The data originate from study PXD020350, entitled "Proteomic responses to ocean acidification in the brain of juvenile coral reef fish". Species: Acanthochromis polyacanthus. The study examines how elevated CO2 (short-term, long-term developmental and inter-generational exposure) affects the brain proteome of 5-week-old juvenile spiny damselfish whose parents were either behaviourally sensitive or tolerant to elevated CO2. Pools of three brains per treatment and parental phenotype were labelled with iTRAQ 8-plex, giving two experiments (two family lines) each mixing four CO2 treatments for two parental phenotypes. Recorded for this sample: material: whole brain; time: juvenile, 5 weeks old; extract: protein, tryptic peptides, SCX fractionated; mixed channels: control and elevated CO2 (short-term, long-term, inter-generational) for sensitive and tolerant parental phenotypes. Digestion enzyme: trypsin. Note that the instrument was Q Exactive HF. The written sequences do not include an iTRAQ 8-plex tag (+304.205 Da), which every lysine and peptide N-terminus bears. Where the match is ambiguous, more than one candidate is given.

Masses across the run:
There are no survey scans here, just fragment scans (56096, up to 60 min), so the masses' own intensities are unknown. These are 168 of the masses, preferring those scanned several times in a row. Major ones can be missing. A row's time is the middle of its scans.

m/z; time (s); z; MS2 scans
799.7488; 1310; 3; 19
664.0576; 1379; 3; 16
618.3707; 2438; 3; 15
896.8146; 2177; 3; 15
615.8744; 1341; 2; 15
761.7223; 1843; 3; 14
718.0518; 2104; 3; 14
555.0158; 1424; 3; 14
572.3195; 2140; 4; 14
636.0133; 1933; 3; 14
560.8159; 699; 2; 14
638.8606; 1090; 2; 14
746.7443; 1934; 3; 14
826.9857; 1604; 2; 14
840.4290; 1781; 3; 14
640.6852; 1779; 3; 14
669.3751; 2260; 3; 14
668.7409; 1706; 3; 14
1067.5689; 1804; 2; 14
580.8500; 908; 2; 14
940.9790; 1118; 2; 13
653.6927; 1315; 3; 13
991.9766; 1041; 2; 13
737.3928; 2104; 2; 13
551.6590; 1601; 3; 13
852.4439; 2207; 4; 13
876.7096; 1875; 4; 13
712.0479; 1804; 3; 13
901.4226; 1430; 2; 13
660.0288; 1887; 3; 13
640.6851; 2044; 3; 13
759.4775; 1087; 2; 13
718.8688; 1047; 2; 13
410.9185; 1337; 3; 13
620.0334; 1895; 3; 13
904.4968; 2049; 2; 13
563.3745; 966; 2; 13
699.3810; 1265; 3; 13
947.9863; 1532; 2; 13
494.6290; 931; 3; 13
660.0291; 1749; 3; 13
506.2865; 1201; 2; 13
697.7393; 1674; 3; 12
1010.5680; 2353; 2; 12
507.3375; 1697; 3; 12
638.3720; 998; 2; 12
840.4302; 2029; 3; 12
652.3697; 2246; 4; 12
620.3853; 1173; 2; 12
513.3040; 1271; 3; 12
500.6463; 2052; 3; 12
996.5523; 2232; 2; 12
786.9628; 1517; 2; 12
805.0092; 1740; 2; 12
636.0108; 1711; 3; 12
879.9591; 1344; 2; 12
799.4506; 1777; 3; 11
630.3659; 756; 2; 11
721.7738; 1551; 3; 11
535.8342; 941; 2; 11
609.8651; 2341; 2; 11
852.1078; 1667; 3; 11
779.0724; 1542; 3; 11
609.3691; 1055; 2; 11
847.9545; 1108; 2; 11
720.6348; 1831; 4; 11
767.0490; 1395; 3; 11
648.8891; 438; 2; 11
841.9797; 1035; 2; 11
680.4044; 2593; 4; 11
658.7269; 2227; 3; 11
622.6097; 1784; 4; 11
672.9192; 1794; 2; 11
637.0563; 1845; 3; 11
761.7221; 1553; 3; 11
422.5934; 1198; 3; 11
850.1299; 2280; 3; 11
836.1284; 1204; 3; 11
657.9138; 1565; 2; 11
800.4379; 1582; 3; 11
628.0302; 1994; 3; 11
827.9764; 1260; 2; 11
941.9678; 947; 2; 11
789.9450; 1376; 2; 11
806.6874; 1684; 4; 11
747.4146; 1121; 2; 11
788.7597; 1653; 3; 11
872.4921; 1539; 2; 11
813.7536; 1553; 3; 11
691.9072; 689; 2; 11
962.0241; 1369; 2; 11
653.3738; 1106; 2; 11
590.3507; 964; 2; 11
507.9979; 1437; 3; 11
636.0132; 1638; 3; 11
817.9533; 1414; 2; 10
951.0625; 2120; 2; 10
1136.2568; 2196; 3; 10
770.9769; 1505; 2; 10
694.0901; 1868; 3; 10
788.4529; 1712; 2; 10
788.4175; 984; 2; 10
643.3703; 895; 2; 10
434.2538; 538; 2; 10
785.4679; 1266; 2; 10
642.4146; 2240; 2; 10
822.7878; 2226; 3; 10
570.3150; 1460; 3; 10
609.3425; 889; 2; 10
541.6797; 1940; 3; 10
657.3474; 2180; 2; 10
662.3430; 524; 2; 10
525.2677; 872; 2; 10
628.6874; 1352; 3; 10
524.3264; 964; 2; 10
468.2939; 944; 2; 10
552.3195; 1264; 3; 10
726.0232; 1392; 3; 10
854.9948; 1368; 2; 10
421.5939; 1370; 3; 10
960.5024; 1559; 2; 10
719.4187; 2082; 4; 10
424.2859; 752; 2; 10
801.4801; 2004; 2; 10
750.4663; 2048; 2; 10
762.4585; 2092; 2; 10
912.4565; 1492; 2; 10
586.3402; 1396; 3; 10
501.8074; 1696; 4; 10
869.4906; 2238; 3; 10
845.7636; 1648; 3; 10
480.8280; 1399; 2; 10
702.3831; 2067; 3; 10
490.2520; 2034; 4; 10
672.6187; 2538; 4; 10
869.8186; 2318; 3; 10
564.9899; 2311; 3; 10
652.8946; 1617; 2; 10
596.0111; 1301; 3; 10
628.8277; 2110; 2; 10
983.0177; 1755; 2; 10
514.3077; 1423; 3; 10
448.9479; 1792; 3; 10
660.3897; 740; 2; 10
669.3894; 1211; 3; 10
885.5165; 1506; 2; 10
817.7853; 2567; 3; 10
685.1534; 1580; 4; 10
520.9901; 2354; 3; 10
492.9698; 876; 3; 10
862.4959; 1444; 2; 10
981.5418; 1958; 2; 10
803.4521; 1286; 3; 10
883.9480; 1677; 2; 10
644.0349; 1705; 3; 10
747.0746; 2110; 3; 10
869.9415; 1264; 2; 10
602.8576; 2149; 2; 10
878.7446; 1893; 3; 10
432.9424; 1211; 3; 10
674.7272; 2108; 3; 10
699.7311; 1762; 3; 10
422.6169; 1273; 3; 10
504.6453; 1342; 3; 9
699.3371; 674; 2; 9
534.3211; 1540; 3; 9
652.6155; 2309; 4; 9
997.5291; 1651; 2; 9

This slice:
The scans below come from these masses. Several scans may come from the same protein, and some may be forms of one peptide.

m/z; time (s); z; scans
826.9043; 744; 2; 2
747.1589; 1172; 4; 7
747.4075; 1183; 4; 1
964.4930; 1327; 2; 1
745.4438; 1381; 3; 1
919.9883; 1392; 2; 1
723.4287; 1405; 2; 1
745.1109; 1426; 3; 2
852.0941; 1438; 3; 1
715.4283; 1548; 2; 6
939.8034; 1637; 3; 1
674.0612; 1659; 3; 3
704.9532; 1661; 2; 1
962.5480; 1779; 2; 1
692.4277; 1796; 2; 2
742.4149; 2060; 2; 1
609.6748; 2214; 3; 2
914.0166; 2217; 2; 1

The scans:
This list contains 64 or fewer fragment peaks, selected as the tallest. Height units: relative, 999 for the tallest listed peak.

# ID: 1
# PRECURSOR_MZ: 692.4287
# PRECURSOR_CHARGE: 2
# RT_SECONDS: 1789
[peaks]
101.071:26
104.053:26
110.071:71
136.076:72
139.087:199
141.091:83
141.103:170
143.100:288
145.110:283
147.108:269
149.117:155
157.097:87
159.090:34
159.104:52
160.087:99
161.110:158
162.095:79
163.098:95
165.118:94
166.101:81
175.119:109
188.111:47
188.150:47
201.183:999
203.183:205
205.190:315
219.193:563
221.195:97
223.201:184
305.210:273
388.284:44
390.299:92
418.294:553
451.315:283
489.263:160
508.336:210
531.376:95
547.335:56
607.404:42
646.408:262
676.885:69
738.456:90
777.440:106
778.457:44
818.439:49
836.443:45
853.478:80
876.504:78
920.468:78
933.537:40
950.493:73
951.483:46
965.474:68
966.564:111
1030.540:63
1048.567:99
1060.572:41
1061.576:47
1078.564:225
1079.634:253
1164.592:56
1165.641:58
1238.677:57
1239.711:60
Match: LLDMVGK (0.99)
Source protein: GTP-binding protein Rheb (A0A3Q1HN97)
Annotated peaks: imm(M) = 104.05, tag ion = 305.21, a1 = 390.30, b1 = 418.29, y1 = 451.32, y2 = 508.34, b2 = 531.38, y3 = 607.40, b3 = 646.41, y4 = 738.46, b4 = 777.44, y5-NH3 = 836.44, y5 = 853.48, b5 = 876.50, b6 = 933.54, y6 = 966.56

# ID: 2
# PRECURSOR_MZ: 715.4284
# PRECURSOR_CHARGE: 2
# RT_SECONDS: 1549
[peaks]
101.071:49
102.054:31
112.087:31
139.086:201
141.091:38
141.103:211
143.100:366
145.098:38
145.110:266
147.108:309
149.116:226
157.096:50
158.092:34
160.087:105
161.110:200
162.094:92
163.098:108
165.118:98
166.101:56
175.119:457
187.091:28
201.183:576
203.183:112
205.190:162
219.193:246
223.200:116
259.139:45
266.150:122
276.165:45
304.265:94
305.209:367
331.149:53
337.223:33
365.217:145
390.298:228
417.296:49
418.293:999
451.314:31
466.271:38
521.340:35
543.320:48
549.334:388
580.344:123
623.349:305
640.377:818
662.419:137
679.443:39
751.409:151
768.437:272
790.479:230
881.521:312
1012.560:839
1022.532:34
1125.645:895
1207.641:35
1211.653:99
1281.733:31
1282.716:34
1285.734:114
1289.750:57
Match: IMLQPPAVTR (0.99)
Source protein: Transporter (A0A3Q1GGB9)
Annotated peaks: imm(Q) = 101.07, imm(R-NH3) = 112.09, y1-NH3 = 158.09, y1 = 175.12, y2-NH3 = 259.14, PPA internal = 266.15, y2 = 276.17, PPAV internal = 365.22, a1 = 390.30, b1 = 418.29, a2 = 521.34, y5 = 543.32, b2 = 549.33, y6-NH3 = 623.35, y6 = 640.38, b3 = 662.42, y7-NH3 = 751.41, y7 = 768.44, b4 = 790.48, y8 = 881.52, y9 = 1012.56

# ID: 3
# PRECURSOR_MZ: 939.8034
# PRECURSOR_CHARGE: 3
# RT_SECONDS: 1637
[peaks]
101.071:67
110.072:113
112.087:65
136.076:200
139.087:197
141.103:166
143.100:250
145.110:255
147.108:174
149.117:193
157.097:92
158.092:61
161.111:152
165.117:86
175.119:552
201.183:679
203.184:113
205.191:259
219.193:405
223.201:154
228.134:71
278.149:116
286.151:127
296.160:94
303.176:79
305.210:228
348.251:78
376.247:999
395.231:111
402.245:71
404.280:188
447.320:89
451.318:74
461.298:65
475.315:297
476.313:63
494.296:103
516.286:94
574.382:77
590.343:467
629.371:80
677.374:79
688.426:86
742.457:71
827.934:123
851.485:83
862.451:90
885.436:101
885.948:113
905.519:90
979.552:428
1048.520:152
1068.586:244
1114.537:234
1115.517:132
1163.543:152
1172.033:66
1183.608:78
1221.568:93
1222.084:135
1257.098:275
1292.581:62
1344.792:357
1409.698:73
Match: AVDSGQADDEVSRDYYLLNVQR (0.99)
Source protein: Immunoglobulin (CD79A) binding protein 1 (A0A3Q1GRI5)
Annotated peaks: imm(Q) = 101.07, imm(R-NH3) = 112.09, imm(Y) = 136.08, y1-NH3 = 158.09, y1 = 175.12, LN internal = 228.13, y2-NH3 = 286.15, y2 = 303.18, tag ion = 305.21, a1 = 348.25, b1 = 376.25, y3 = 402.25, a2 = 447.32, b2 = 475.32, y4 = 516.29, b3 = 590.34, y5 = 629.37, b4 = 677.37, y6 = 742.46, y13++ = 827.93, b6 = 862.45, y14++ = 885.44, y7 = 905.52, b8 = 1048.52, y8 = 1068.59, y19++ = 1114.54, b9 = 1163.54, y20++ = 1172.03, y9 = 1183.61, y21++ = 1221.57, b10 = 1292.58, y11-NH3 = 1409.70
Likely also present: VGINYQPPTVVPGGDLAKVQR, charge 3, m/z 939.55; its peaks: b2 = 461.30, b3 = 574.38, b4 = 688.43, b5 = 851.49, b6 = 979.55, y10 = 1344.79

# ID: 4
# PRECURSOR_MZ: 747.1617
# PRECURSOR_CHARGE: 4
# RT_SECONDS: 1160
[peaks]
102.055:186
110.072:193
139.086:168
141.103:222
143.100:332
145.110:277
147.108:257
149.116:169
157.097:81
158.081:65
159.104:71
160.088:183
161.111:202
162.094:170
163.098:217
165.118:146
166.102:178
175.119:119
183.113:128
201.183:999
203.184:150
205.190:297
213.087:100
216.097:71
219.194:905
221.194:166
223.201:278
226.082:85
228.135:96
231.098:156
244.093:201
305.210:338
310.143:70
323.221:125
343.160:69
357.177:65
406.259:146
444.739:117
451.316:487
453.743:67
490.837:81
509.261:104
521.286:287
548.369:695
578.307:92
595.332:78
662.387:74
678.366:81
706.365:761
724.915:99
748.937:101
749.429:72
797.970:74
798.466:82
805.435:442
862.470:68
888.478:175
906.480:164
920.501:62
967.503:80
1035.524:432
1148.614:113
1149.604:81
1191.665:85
Match: TDGQVTELNEVATNNDKPK (0.99)
Source protein: Transporter (A0A3Q1GGB9)
Annotated peaks: imm(E) = 102.06, tag ion = 305.21, NEV internal = 343.16, ELN internal = 357.18, b1 = 406.26, y1 = 451.32, y3++ = 490.84, b2 = 521.29, y2 = 548.37, b3 = 578.31, y6++ = 662.39, a4 = 678.37, b4 = 706.37, y9++ = 797.97, y9++ M+1 = 798.47, b5 = 805.44, b6-H2O = 888.48, b6 = 906.48, b7 = 1035.52, b8 = 1148.61

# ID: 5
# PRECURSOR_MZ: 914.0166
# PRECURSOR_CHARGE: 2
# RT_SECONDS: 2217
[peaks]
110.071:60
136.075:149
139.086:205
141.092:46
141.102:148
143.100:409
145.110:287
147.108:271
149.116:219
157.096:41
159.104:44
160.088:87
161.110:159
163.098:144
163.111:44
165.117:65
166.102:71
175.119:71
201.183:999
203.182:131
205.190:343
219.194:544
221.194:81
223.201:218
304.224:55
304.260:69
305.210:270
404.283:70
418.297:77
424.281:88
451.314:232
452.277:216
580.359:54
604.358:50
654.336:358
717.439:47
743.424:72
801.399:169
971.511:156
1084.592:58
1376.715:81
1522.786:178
Match: FSDFLGLYEK (0.90)
Source protein: Sorting nexin-1 (A0A3Q1FV46)
Annotated peaks: imm(Y) = 136.08, tag ion = 305.21, a1 = 424.28, y1 = 451.31, b1 = 452.28, y2 = 580.36, b3 = 654.34, y3 = 743.42, b4 = 801.40, b6 = 971.51, b7 = 1084.59, b9 = 1376.72

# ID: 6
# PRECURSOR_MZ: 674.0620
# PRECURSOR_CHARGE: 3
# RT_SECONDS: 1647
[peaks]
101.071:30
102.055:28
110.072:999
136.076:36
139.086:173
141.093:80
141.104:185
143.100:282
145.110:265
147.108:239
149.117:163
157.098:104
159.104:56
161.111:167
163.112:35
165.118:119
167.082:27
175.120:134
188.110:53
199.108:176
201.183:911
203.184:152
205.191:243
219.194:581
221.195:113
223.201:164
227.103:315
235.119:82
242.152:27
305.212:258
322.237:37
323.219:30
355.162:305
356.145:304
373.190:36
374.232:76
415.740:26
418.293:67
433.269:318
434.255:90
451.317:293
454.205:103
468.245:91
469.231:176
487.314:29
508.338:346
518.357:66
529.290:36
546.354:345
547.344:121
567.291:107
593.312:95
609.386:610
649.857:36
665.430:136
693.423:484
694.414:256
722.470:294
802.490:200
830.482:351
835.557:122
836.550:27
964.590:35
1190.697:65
Match: no confident match
Several fragments fit a peptide of similar m/z: QLFHPEQLITGK, charge 3, m/z 673.73; its peaks: y1 = 451.32, y2 = 508.34, b2 = 546.35, y3 = 609.39, b3 = 693.42, y4 = 722.47, b4 = 830.48, y5 = 835.56

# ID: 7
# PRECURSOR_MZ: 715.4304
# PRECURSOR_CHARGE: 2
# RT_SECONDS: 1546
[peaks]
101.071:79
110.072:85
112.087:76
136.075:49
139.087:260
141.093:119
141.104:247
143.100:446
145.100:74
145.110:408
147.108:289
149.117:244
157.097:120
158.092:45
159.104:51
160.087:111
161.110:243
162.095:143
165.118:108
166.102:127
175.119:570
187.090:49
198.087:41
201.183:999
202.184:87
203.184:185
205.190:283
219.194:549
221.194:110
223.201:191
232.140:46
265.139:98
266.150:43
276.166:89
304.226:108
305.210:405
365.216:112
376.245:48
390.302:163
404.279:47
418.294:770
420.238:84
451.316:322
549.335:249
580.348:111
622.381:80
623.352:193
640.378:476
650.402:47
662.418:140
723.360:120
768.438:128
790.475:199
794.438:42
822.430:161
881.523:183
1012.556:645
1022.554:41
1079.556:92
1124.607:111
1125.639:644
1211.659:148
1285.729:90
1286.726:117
The same precursor as scan 2 and at about the same time. The peaks in common include scan 2's b3, b4, y1, y2, y6, y7, y8 and y9.
Match: IMLQPPAVTR (0.99)
Source protein: Transporter (A0A3Q1GGB9)
Annotated peaks: imm(Q) = 101.07, imm(R-NH3) = 112.09, y1-NH3 = 158.09, y1 = 175.12, PPA internal = 266.15, y2 = 276.17, tag ion = 305.21, PPAV internal = 365.22, a1 = 390.30, b1 = 418.29, b2 = 549.34, y6-NH3 = 623.35, y6 = 640.38, b3 = 662.42, y7 = 768.44, b4 = 790.48, y8 = 881.52, y9 = 1012.56

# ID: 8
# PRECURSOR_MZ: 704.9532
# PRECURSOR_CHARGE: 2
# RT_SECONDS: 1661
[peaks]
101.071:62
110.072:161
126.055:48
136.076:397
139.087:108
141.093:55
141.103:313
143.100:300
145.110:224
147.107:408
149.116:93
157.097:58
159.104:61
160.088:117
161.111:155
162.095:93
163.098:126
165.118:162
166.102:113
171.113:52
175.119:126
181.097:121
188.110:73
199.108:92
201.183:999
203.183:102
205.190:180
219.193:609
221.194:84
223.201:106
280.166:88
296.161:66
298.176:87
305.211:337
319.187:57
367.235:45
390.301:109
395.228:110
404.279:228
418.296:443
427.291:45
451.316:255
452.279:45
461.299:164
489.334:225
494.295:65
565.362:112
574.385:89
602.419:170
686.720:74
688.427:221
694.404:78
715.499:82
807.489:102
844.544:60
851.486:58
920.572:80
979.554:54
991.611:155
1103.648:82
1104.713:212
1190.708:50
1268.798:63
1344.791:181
Match: IALLENK (0.99)
Source protein: Matrilin-1 (A0A3Q1GTV3)
Annotated peaks: tag ion = 305.21, a1 = 390.30, b1 = 418.30, y1 = 451.32, y5-NH3++ = 452.28, b2 = 489.33, y2 = 565.36, b3 = 602.42, y3 = 694.40, b4 = 715.50, y4 = 807.49, b5 = 844.54, y5 = 920.57, y6 = 991.61

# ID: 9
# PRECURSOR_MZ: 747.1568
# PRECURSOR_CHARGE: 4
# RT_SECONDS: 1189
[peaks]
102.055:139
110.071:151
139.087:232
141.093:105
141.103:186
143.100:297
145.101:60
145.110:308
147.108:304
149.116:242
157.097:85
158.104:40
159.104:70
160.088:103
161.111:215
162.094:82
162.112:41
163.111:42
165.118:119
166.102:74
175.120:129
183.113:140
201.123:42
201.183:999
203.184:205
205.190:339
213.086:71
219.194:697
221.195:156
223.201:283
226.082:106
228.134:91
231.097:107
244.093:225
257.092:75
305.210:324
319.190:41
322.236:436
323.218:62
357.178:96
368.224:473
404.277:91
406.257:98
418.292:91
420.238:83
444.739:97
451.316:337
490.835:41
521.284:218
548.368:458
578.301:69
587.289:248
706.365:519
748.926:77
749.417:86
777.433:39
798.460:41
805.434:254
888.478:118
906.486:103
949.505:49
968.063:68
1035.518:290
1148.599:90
Same precursor as scan 4 and at about the same time. Shared peaks include that scan's b4, b5, b6, b7, b8, y1, y2 and y3++.
Match: TDGQVTELNEVATNNDKPK (0.90)
Source protein: Transporter (A0A3Q1GGB9)
Annotated peaks: imm(E) = 102.06, tag ion = 305.21, ELN internal = 357.18, b1 = 406.26, y1 = 451.32, y3++ = 490.84, b2 = 521.28, y2 = 548.37, b3 = 578.30, b4 = 706.37, a5 = 777.43, b5 = 805.43, b6-H2O = 888.48, b6 = 906.49, b7 = 1035.52, b8 = 1148.60

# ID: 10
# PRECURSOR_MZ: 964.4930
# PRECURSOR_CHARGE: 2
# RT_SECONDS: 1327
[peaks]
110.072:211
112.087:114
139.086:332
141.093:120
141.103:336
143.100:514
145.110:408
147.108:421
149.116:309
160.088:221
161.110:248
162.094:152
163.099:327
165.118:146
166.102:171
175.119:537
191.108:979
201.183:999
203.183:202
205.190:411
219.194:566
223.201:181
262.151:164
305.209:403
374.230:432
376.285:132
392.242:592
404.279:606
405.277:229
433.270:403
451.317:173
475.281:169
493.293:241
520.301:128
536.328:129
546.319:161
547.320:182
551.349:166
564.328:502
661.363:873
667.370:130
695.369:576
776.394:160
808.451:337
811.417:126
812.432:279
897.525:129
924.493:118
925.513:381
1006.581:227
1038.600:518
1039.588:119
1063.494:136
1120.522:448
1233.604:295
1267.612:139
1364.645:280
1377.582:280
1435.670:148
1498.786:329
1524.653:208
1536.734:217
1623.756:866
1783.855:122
Match: STAMLGSAEDNTALSR (0.90)
Source protein: Sorting nexin-1 (A0A3Q1FV46)
Annotated peaks: imm(R-NH3) = 112.09, y1 = 175.12, y2 = 262.15, b1 = 392.24, b2-H2O = 475.28, b2 = 493.29, a3 = 536.33, b3-H2O = 546.32, y5 = 547.32, b3 = 564.33, y6 = 661.36, a4 = 667.37, b4 = 695.37, y7 = 776.39, b5 = 808.45, y10 = 1063.49, y11 = 1120.52, y12 = 1233.60, b10 = 1267.61, y13 = 1364.65, y14 = 1435.67, y15 = 1536.73

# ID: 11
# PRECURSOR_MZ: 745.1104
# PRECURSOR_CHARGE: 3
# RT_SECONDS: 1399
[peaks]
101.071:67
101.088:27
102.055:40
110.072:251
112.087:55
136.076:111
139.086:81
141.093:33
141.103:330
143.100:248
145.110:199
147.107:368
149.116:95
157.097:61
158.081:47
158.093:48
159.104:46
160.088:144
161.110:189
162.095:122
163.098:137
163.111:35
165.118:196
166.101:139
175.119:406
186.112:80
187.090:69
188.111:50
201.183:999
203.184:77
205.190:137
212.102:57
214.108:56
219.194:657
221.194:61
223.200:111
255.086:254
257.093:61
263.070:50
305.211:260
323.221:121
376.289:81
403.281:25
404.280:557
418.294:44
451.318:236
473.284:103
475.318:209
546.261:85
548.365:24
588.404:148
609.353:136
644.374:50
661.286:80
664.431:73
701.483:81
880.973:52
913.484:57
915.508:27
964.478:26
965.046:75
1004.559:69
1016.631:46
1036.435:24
Match: VAIIVTDGRPQDNVK (0.99)
Source protein: Matrilin-1 (A0A3Q1GTV3)
Annotated peaks: imm(Q) = 101.07, imm(R-NH3) = 112.09, tag ion = 305.21, a1 = 376.29, b1 = 404.28, y1 = 451.32, b2 = 475.32, b3 = 588.40, y8++ = 609.35, y3 = 664.43, b4 = 701.48, y14++ = 915.51, y6 = 1004.56, b7 = 1016.63

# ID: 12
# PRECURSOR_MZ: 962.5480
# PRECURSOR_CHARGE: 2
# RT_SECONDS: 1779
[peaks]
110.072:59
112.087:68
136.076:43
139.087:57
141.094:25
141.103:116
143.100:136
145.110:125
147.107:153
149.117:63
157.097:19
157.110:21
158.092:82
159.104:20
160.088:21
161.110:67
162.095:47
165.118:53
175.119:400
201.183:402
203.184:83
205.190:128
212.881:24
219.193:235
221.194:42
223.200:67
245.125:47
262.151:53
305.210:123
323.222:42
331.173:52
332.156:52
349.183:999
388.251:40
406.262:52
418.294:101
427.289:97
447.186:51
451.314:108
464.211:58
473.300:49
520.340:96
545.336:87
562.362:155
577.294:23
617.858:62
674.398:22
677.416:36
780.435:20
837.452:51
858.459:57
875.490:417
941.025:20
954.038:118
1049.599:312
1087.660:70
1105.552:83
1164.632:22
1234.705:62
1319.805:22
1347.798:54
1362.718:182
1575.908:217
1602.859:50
Match: TRPTDLVFIIDSSR (0.90)
Source protein: Matrilin-1 (A0A3Q1GTV3)
Annotated peaks: imm(R-NH3) = 112.09, y1-H2O = 157.11, y1-NH3 = 158.09, y1 = 175.12, y2-NH3 = 245.13, y2 = 262.15, y3-H2O = 331.17, y3-NH3 = 332.16, y3 = 349.18, b1 = 406.26, y4-NH3 = 447.19, y4 = 464.21, b2-NH3 = 545.34, b2 = 562.36, y5 = 577.29, b8++ = 617.86, b9++ = 674.40, y7 = 837.45, b5-NH3 = 858.46, b5 = 875.49, p-NH3++ = 954.04, y9 = 1049.60, y10 = 1164.63, b8 = 1234.71, a9 = 1319.81, b9 = 1347.80, y12 = 1362.72, b11 = 1575.91

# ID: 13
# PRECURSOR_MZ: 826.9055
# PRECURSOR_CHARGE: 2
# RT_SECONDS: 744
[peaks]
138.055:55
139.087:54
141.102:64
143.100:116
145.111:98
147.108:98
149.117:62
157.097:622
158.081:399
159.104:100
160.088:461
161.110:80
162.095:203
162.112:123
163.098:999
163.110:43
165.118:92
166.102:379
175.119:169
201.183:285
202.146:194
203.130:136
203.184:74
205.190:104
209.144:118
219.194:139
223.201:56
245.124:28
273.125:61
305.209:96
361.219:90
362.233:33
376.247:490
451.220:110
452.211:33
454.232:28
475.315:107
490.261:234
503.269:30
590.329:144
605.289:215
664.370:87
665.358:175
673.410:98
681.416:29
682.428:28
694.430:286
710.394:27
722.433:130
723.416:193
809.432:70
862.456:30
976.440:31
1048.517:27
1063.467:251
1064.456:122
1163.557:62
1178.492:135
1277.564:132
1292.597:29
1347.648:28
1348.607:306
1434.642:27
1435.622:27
Compared with scan 3, the neutral mass is about 1164.59 Da lighter. The peaks in common include that scan's b1, b2, b6, b8, b9, b10 and y1.
Match: AVDSGQADDEVSR (0.99)
Source protein: Immunoglobulin (CD79A) binding protein 1 (A0A3Q1GRI5)
Annotated peaks: y1 = 175.12, y2-NH3 = 245.12, y3 = 361.22, b1 = 376.25, b2 = 475.32, y4 = 490.26, y5 = 605.29, b6 = 862.46, y9 = 976.44, b8 = 1048.52, y10 = 1063.47, b9 = 1163.56, y11 = 1178.49, y12 = 1277.56, b10 = 1292.60

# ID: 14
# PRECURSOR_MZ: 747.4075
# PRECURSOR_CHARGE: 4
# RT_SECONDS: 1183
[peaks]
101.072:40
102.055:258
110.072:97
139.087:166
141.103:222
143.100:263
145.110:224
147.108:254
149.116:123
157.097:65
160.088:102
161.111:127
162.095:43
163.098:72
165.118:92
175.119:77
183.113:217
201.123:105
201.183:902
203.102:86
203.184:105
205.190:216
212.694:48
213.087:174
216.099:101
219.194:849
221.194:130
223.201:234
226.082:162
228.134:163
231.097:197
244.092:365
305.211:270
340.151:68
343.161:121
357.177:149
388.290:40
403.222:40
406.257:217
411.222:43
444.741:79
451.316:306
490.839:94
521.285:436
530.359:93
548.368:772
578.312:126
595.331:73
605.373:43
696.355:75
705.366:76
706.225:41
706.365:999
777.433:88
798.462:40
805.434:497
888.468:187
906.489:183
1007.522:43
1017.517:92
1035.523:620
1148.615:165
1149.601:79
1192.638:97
Against scan 4, the neutral mass is about 0.98 Da heavier. Shared peaks include scan 4's b4, b5, b6, b7, b8, y1, y2 and y3++. Moved by the same mass, divided by the ion's charge: that scan's y9++ to 798.46.
Match: TDGQVTELNEVATN[Deamidated]NDKPK (0.75); else TDGQVTELNEVATNNDKPK at M+1 (0.10)
A deamidated peptide is hard to tell from a heavier isotope of the unmodified one.
Source protein: Transporter (A0A3Q1GGB9)
Annotated peaks for the leading candidate: imm(Q) = 101.07, imm(E) = 102.06, tag ion = 305.21, NEV internal = 343.16, ELN internal = 357.18, b1 = 406.26, y1 = 451.32, y3++ = 490.84, b2 = 521.29, y2-H2O = 530.36, y2 = 548.37, b3 = 578.31, y5++ = 605.37, b4 = 706.37, y9++ = 798.46, b5 = 805.43, b6-H2O = 888.47, b6 = 906.49, a7 = 1007.52, b7-H2O = 1017.52, b7 = 1035.52, b8 = 1148.62

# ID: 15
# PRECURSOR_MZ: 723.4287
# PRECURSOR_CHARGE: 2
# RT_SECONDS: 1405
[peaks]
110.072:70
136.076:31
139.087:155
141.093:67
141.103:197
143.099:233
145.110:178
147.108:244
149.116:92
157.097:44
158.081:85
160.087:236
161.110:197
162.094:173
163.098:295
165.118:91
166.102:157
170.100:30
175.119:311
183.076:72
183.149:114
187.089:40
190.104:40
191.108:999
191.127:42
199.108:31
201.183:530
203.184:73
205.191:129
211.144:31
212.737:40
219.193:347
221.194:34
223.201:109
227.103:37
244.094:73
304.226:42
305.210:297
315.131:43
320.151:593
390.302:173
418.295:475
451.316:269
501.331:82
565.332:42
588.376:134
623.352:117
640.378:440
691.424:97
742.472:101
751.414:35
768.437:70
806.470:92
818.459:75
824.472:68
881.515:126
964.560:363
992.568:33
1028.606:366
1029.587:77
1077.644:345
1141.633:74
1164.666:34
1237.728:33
Compared with scan 7, this peptide measures about 16.00 Da heavier. Recurring here: that scan's b1, y1, y6, y7 and y8. Shifted by that mass: scan 7's b2 to 565.33, b4 to 806.47.
Match: IM[Oxidation]LQPPAVTR (0.99)
Source protein: Transporter (A0A3Q1GGB9)
Annotated peaks: y1 = 175.12, tag ion = 305.21, a1 = 390.30, b1 = 418.30, b2-CH4SO = 501.33, b2 = 565.33, y6-NH3 = 623.35, y6 = 640.38, p-CH4SO++ = 691.42, b4-CH4SO = 742.47, y7-NH3 = 751.41, y7 = 768.44, b4 = 806.47, y8 = 881.52, y9-CH4SO = 964.56

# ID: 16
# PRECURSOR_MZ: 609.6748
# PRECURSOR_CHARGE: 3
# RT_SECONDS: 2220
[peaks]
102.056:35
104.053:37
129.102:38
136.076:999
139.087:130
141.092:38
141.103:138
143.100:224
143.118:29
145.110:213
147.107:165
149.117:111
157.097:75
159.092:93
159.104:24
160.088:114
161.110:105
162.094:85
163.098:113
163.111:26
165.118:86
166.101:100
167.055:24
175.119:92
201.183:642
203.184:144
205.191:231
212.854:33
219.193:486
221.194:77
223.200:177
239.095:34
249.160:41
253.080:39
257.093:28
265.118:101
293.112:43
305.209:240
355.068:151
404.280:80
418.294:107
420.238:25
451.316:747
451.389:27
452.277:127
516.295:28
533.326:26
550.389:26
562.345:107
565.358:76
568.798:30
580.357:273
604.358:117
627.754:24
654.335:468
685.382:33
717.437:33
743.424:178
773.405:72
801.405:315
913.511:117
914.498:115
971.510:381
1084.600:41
The same neutral mass as scan 5, in a different charge state and at about the same time. Shared peaks include that scan's b1, b3, b4, b6, b7, y1, y2 and y3.
Match: FSDFLGLYEK (0.99)
Source protein: Sorting nexin-1 (A0A3Q1FV46)
Annotated peaks: imm(E) = 102.06, imm(Y) = 136.08, YE-CO internal = 265.12, YE internal = 293.11, tag ion = 305.21, y4-NH3++ = 420.24, y1 = 451.32, b1 = 452.28, y2-H2O = 562.35, y2 = 580.36, b3 = 654.34, y3 = 743.42, a4 = 773.41, b4 = 801.41, b5 = 914.50, b6 = 971.51, b7 = 1084.60

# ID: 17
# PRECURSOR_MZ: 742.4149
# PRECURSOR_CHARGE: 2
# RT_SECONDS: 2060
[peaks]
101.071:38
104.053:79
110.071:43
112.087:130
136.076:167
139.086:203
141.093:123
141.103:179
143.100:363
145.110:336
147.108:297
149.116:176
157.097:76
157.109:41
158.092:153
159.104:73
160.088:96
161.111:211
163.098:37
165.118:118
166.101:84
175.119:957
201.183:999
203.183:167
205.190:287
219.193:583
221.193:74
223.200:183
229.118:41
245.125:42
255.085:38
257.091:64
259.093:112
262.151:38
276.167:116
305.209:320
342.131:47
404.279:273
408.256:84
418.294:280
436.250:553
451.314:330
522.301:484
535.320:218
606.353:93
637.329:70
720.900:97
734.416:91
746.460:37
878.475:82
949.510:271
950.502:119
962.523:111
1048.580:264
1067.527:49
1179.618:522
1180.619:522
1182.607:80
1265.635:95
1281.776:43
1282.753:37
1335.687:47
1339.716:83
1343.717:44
Match: MVAQLDLFSR (0.99)
Source protein: Immunoglobulin (CD79A) binding protein 1 (A0A3Q1GRI5)
Annotated peaks: imm(Q) = 101.07, imm(M) = 104.05, imm(R-NH3) = 112.09, y1-H2O = 157.11, y1-NH3 = 158.09, y1 = 175.12, y2-NH3 = 245.13, y2 = 262.15, a1 = 408.26, b1 = 436.25, y4 = 522.30, b2 = 535.32, b3 = 606.35, y5 = 637.33, b4 = 734.42, y7 = 878.48, y8 = 949.51, b6 = 962.52, y9 = 1048.58

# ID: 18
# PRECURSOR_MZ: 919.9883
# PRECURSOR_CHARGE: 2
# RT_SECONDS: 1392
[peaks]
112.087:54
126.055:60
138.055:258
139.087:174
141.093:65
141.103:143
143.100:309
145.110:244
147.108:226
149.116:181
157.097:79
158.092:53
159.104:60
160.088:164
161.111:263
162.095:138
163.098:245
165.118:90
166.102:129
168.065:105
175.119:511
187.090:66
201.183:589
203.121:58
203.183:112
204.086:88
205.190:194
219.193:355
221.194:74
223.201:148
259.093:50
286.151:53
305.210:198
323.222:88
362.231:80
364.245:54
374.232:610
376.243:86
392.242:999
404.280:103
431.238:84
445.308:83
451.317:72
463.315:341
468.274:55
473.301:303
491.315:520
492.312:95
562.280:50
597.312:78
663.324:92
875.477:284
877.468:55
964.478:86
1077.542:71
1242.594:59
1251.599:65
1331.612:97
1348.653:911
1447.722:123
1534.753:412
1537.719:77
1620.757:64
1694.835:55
Match: SVPSSSDLVTMGAQR (0.90)
Source protein: Immunoglobulin (CD79A) binding protein 1 (A0A3Q1GRI5)
Annotated peaks: imm(R-NH3) = 112.09, y1-NH3 = 158.09, y1 = 175.12, y2-NH3 = 286.15, tag ion = 305.21, a1 = 364.25, b1 = 392.24, y4 = 431.24, a2 = 463.32, b2-H2O = 473.30, b2 = 491.32, y5 = 562.28, y6 = 663.32, y8 = 875.48, b7 = 964.48, y10 = 1077.54, y12 = 1251.60, y13-NH3 = 1331.61, y13 = 1348.65, y14 = 1447.72

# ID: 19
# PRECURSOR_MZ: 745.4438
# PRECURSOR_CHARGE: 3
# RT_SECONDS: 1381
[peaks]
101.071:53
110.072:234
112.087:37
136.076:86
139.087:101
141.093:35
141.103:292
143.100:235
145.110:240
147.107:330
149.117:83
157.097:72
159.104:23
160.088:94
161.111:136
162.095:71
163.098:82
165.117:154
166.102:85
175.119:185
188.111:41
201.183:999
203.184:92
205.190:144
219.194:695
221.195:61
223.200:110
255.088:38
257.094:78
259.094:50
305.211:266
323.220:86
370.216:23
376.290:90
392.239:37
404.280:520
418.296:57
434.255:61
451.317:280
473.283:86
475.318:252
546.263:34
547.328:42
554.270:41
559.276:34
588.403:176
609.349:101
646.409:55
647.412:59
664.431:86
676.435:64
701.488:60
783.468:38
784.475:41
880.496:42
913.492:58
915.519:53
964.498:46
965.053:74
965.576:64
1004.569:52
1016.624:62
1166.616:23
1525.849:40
Match: VAIIVTDGRPQDNVK at M+1 (0.99)
Source protein: Matrilin-1 (A0A3Q1GTV3)
Annotated peaks: imm(Q) = 101.07, imm(R-NH3) = 112.09, tag ion = 305.21, a1 = 376.29, b1 = 404.28, y1 = 451.32, b2 = 475.32, b3 = 588.40, y8++ = 609.35, y3-NH3 = 647.41, y3 = 664.43, b4 = 701.49, y14++ = 915.52, y6 = 1004.57, b7 = 1016.62

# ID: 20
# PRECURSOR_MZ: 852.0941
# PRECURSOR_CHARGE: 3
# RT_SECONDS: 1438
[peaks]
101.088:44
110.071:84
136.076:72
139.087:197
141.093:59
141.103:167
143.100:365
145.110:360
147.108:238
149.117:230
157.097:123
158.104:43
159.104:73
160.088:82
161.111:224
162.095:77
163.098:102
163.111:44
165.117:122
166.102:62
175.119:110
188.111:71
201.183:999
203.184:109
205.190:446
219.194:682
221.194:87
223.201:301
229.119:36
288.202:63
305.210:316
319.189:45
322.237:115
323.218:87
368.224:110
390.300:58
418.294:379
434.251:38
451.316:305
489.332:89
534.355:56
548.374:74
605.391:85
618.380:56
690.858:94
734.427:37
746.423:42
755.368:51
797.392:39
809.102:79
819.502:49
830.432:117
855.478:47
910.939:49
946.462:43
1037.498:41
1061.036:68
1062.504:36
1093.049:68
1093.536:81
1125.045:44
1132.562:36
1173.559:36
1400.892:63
Match: LAEQAERYDEMVESM[Oxidation]K at M+1 (0.30); else LAEQAERYDEM[Oxidation]VESMK at M+1 (0.15)
Too few site-determining ions to place the modification firmly.
Source protein: 14-3-3 protein epsilon-like (A0A3Q1I2V7), if the peptide is right
Annotated peaks for the leading candidate: imm(Y) = 136.08, tag ion = 305.21, a1 = 390.30, b1 = 418.29, y1 = 451.32, b2 = 489.33, y2-CH4SO = 534.36, b3 = 618.38, b9++ = 690.86, b4 = 746.42, b10++ = 755.37, y4-NH3 = 797.39, p-CH4SO+++ = 830.43, y7 = 1173.56

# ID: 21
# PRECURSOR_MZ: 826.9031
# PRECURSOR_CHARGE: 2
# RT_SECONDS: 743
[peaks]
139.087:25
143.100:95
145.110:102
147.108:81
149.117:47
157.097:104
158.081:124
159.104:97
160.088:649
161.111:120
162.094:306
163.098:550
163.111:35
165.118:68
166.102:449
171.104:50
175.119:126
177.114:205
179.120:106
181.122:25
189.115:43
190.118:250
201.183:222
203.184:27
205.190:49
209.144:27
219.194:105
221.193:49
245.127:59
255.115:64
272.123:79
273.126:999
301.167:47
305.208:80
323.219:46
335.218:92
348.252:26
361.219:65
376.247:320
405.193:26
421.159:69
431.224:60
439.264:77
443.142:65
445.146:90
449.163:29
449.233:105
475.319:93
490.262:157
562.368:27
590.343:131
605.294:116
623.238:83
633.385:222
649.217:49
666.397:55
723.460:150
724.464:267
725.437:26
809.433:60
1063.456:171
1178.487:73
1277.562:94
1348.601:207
The same precursor as scan 13 and at about the same time. Recurring here: that scan's b2, y1, y3, y4, y5, y10, y11 and y12.
Match: AVDSGQADDEVSR (0.99)
Source protein: Immunoglobulin (CD79A) binding protein 1 (A0A3Q1GRI5)
Annotated peaks: y1 = 175.12, y2-NH3 = 245.13, a1 = 348.25, y3 = 361.22, b1 = 376.25, b2 = 475.32, y4 = 490.26, b3 = 590.34, y5 = 605.29, y10 = 1063.46, y11 = 1178.49, y12 = 1277.56

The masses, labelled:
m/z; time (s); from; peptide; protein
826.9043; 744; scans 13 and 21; AVDSGQADDEVSR; Immunoglobulin (CD79A) binding protein 1 (A0A3Q1GRI5)
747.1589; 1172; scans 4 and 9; TDGQVTELNEVATNNDKPK; Transporter (A0A3Q1GGB9)
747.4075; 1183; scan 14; TDGQVTELNEVATN[Deamidated]NDKPK (uncertain); Transporter (A0A3Q1GGB9)
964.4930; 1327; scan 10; STAMLGSAEDNTALSR; Sorting nexin-1 (A0A3Q1FV46)
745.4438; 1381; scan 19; VAIIVTDGRPQDNVK at M+1; Matrilin-1 (A0A3Q1GTV3)
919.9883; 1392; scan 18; SVPSSSDLVTMGAQR; Immunoglobulin (CD79A) binding protein 1 (A0A3Q1GRI5)
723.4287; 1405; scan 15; IM[Oxidation]LQPPAVTR; Transporter (A0A3Q1GGB9)
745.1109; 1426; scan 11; VAIIVTDGRPQDNVK; Matrilin-1 (A0A3Q1GTV3)
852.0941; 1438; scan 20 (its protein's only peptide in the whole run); LAEQAERYDEMVESM[Oxidation]K at M+1 (only a guess); 14-3-3 protein epsilon-like (A0A3Q1I2V7), if the peptide is right (rests on one peptide)
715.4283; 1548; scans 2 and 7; IMLQPPAVTR; Transporter (A0A3Q1GGB9)
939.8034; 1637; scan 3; AVDSGQADDEVSRDYYLLNVQR; Immunoglobulin (CD79A) binding protein 1 (A0A3Q1GRI5)
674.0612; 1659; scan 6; unknown; -
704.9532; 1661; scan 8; IALLENK; Matrilin-1 (A0A3Q1GTV3)
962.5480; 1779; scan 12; TRPTDLVFIIDSSR; Matrilin-1 (A0A3Q1GTV3)
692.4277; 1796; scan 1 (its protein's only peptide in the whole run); LLDMVGK; GTP-binding protein Rheb (A0A3Q1HN97) (rests on one peptide)
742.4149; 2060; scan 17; MVAQLDLFSR; Immunoglobulin (CD79A) binding protein 1 (A0A3Q1GRI5)
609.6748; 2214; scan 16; FSDFLGLYEK; Sorting nexin-1 (A0A3Q1FV46)
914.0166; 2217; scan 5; FSDFLGLYEK; Sorting nexin-1 (A0A3Q1FV46)

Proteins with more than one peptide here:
- Scans 2, 4, 7, 9, 14 and 15: 2 peptides of Transporter (A0A3Q1GGB9). These scans cover residues 8-26 and 567-576 of its 711 residues.
- Scans 3, 13, 17, 18 and 21: 4 peptides of Immunoglobulin (CD79A) binding protein 1 (A0A3Q1GRI5). These scans cover residues 66-75, 160-174 and 197-218 of its 360 residues.
- Scans 5, 10 and 16: 2 peptides of Sorting nexin-1 (A0A3Q1FV46). These scans cover residues 457-466 and 620-635 of its 792 residues.
- Scans 8, 11, 12 and 19: 3 peptides of Matrilin-1 (A0A3Q1GTV3). These scans cover residues 35-48, 146-160 and 474-480 of its 482 residues.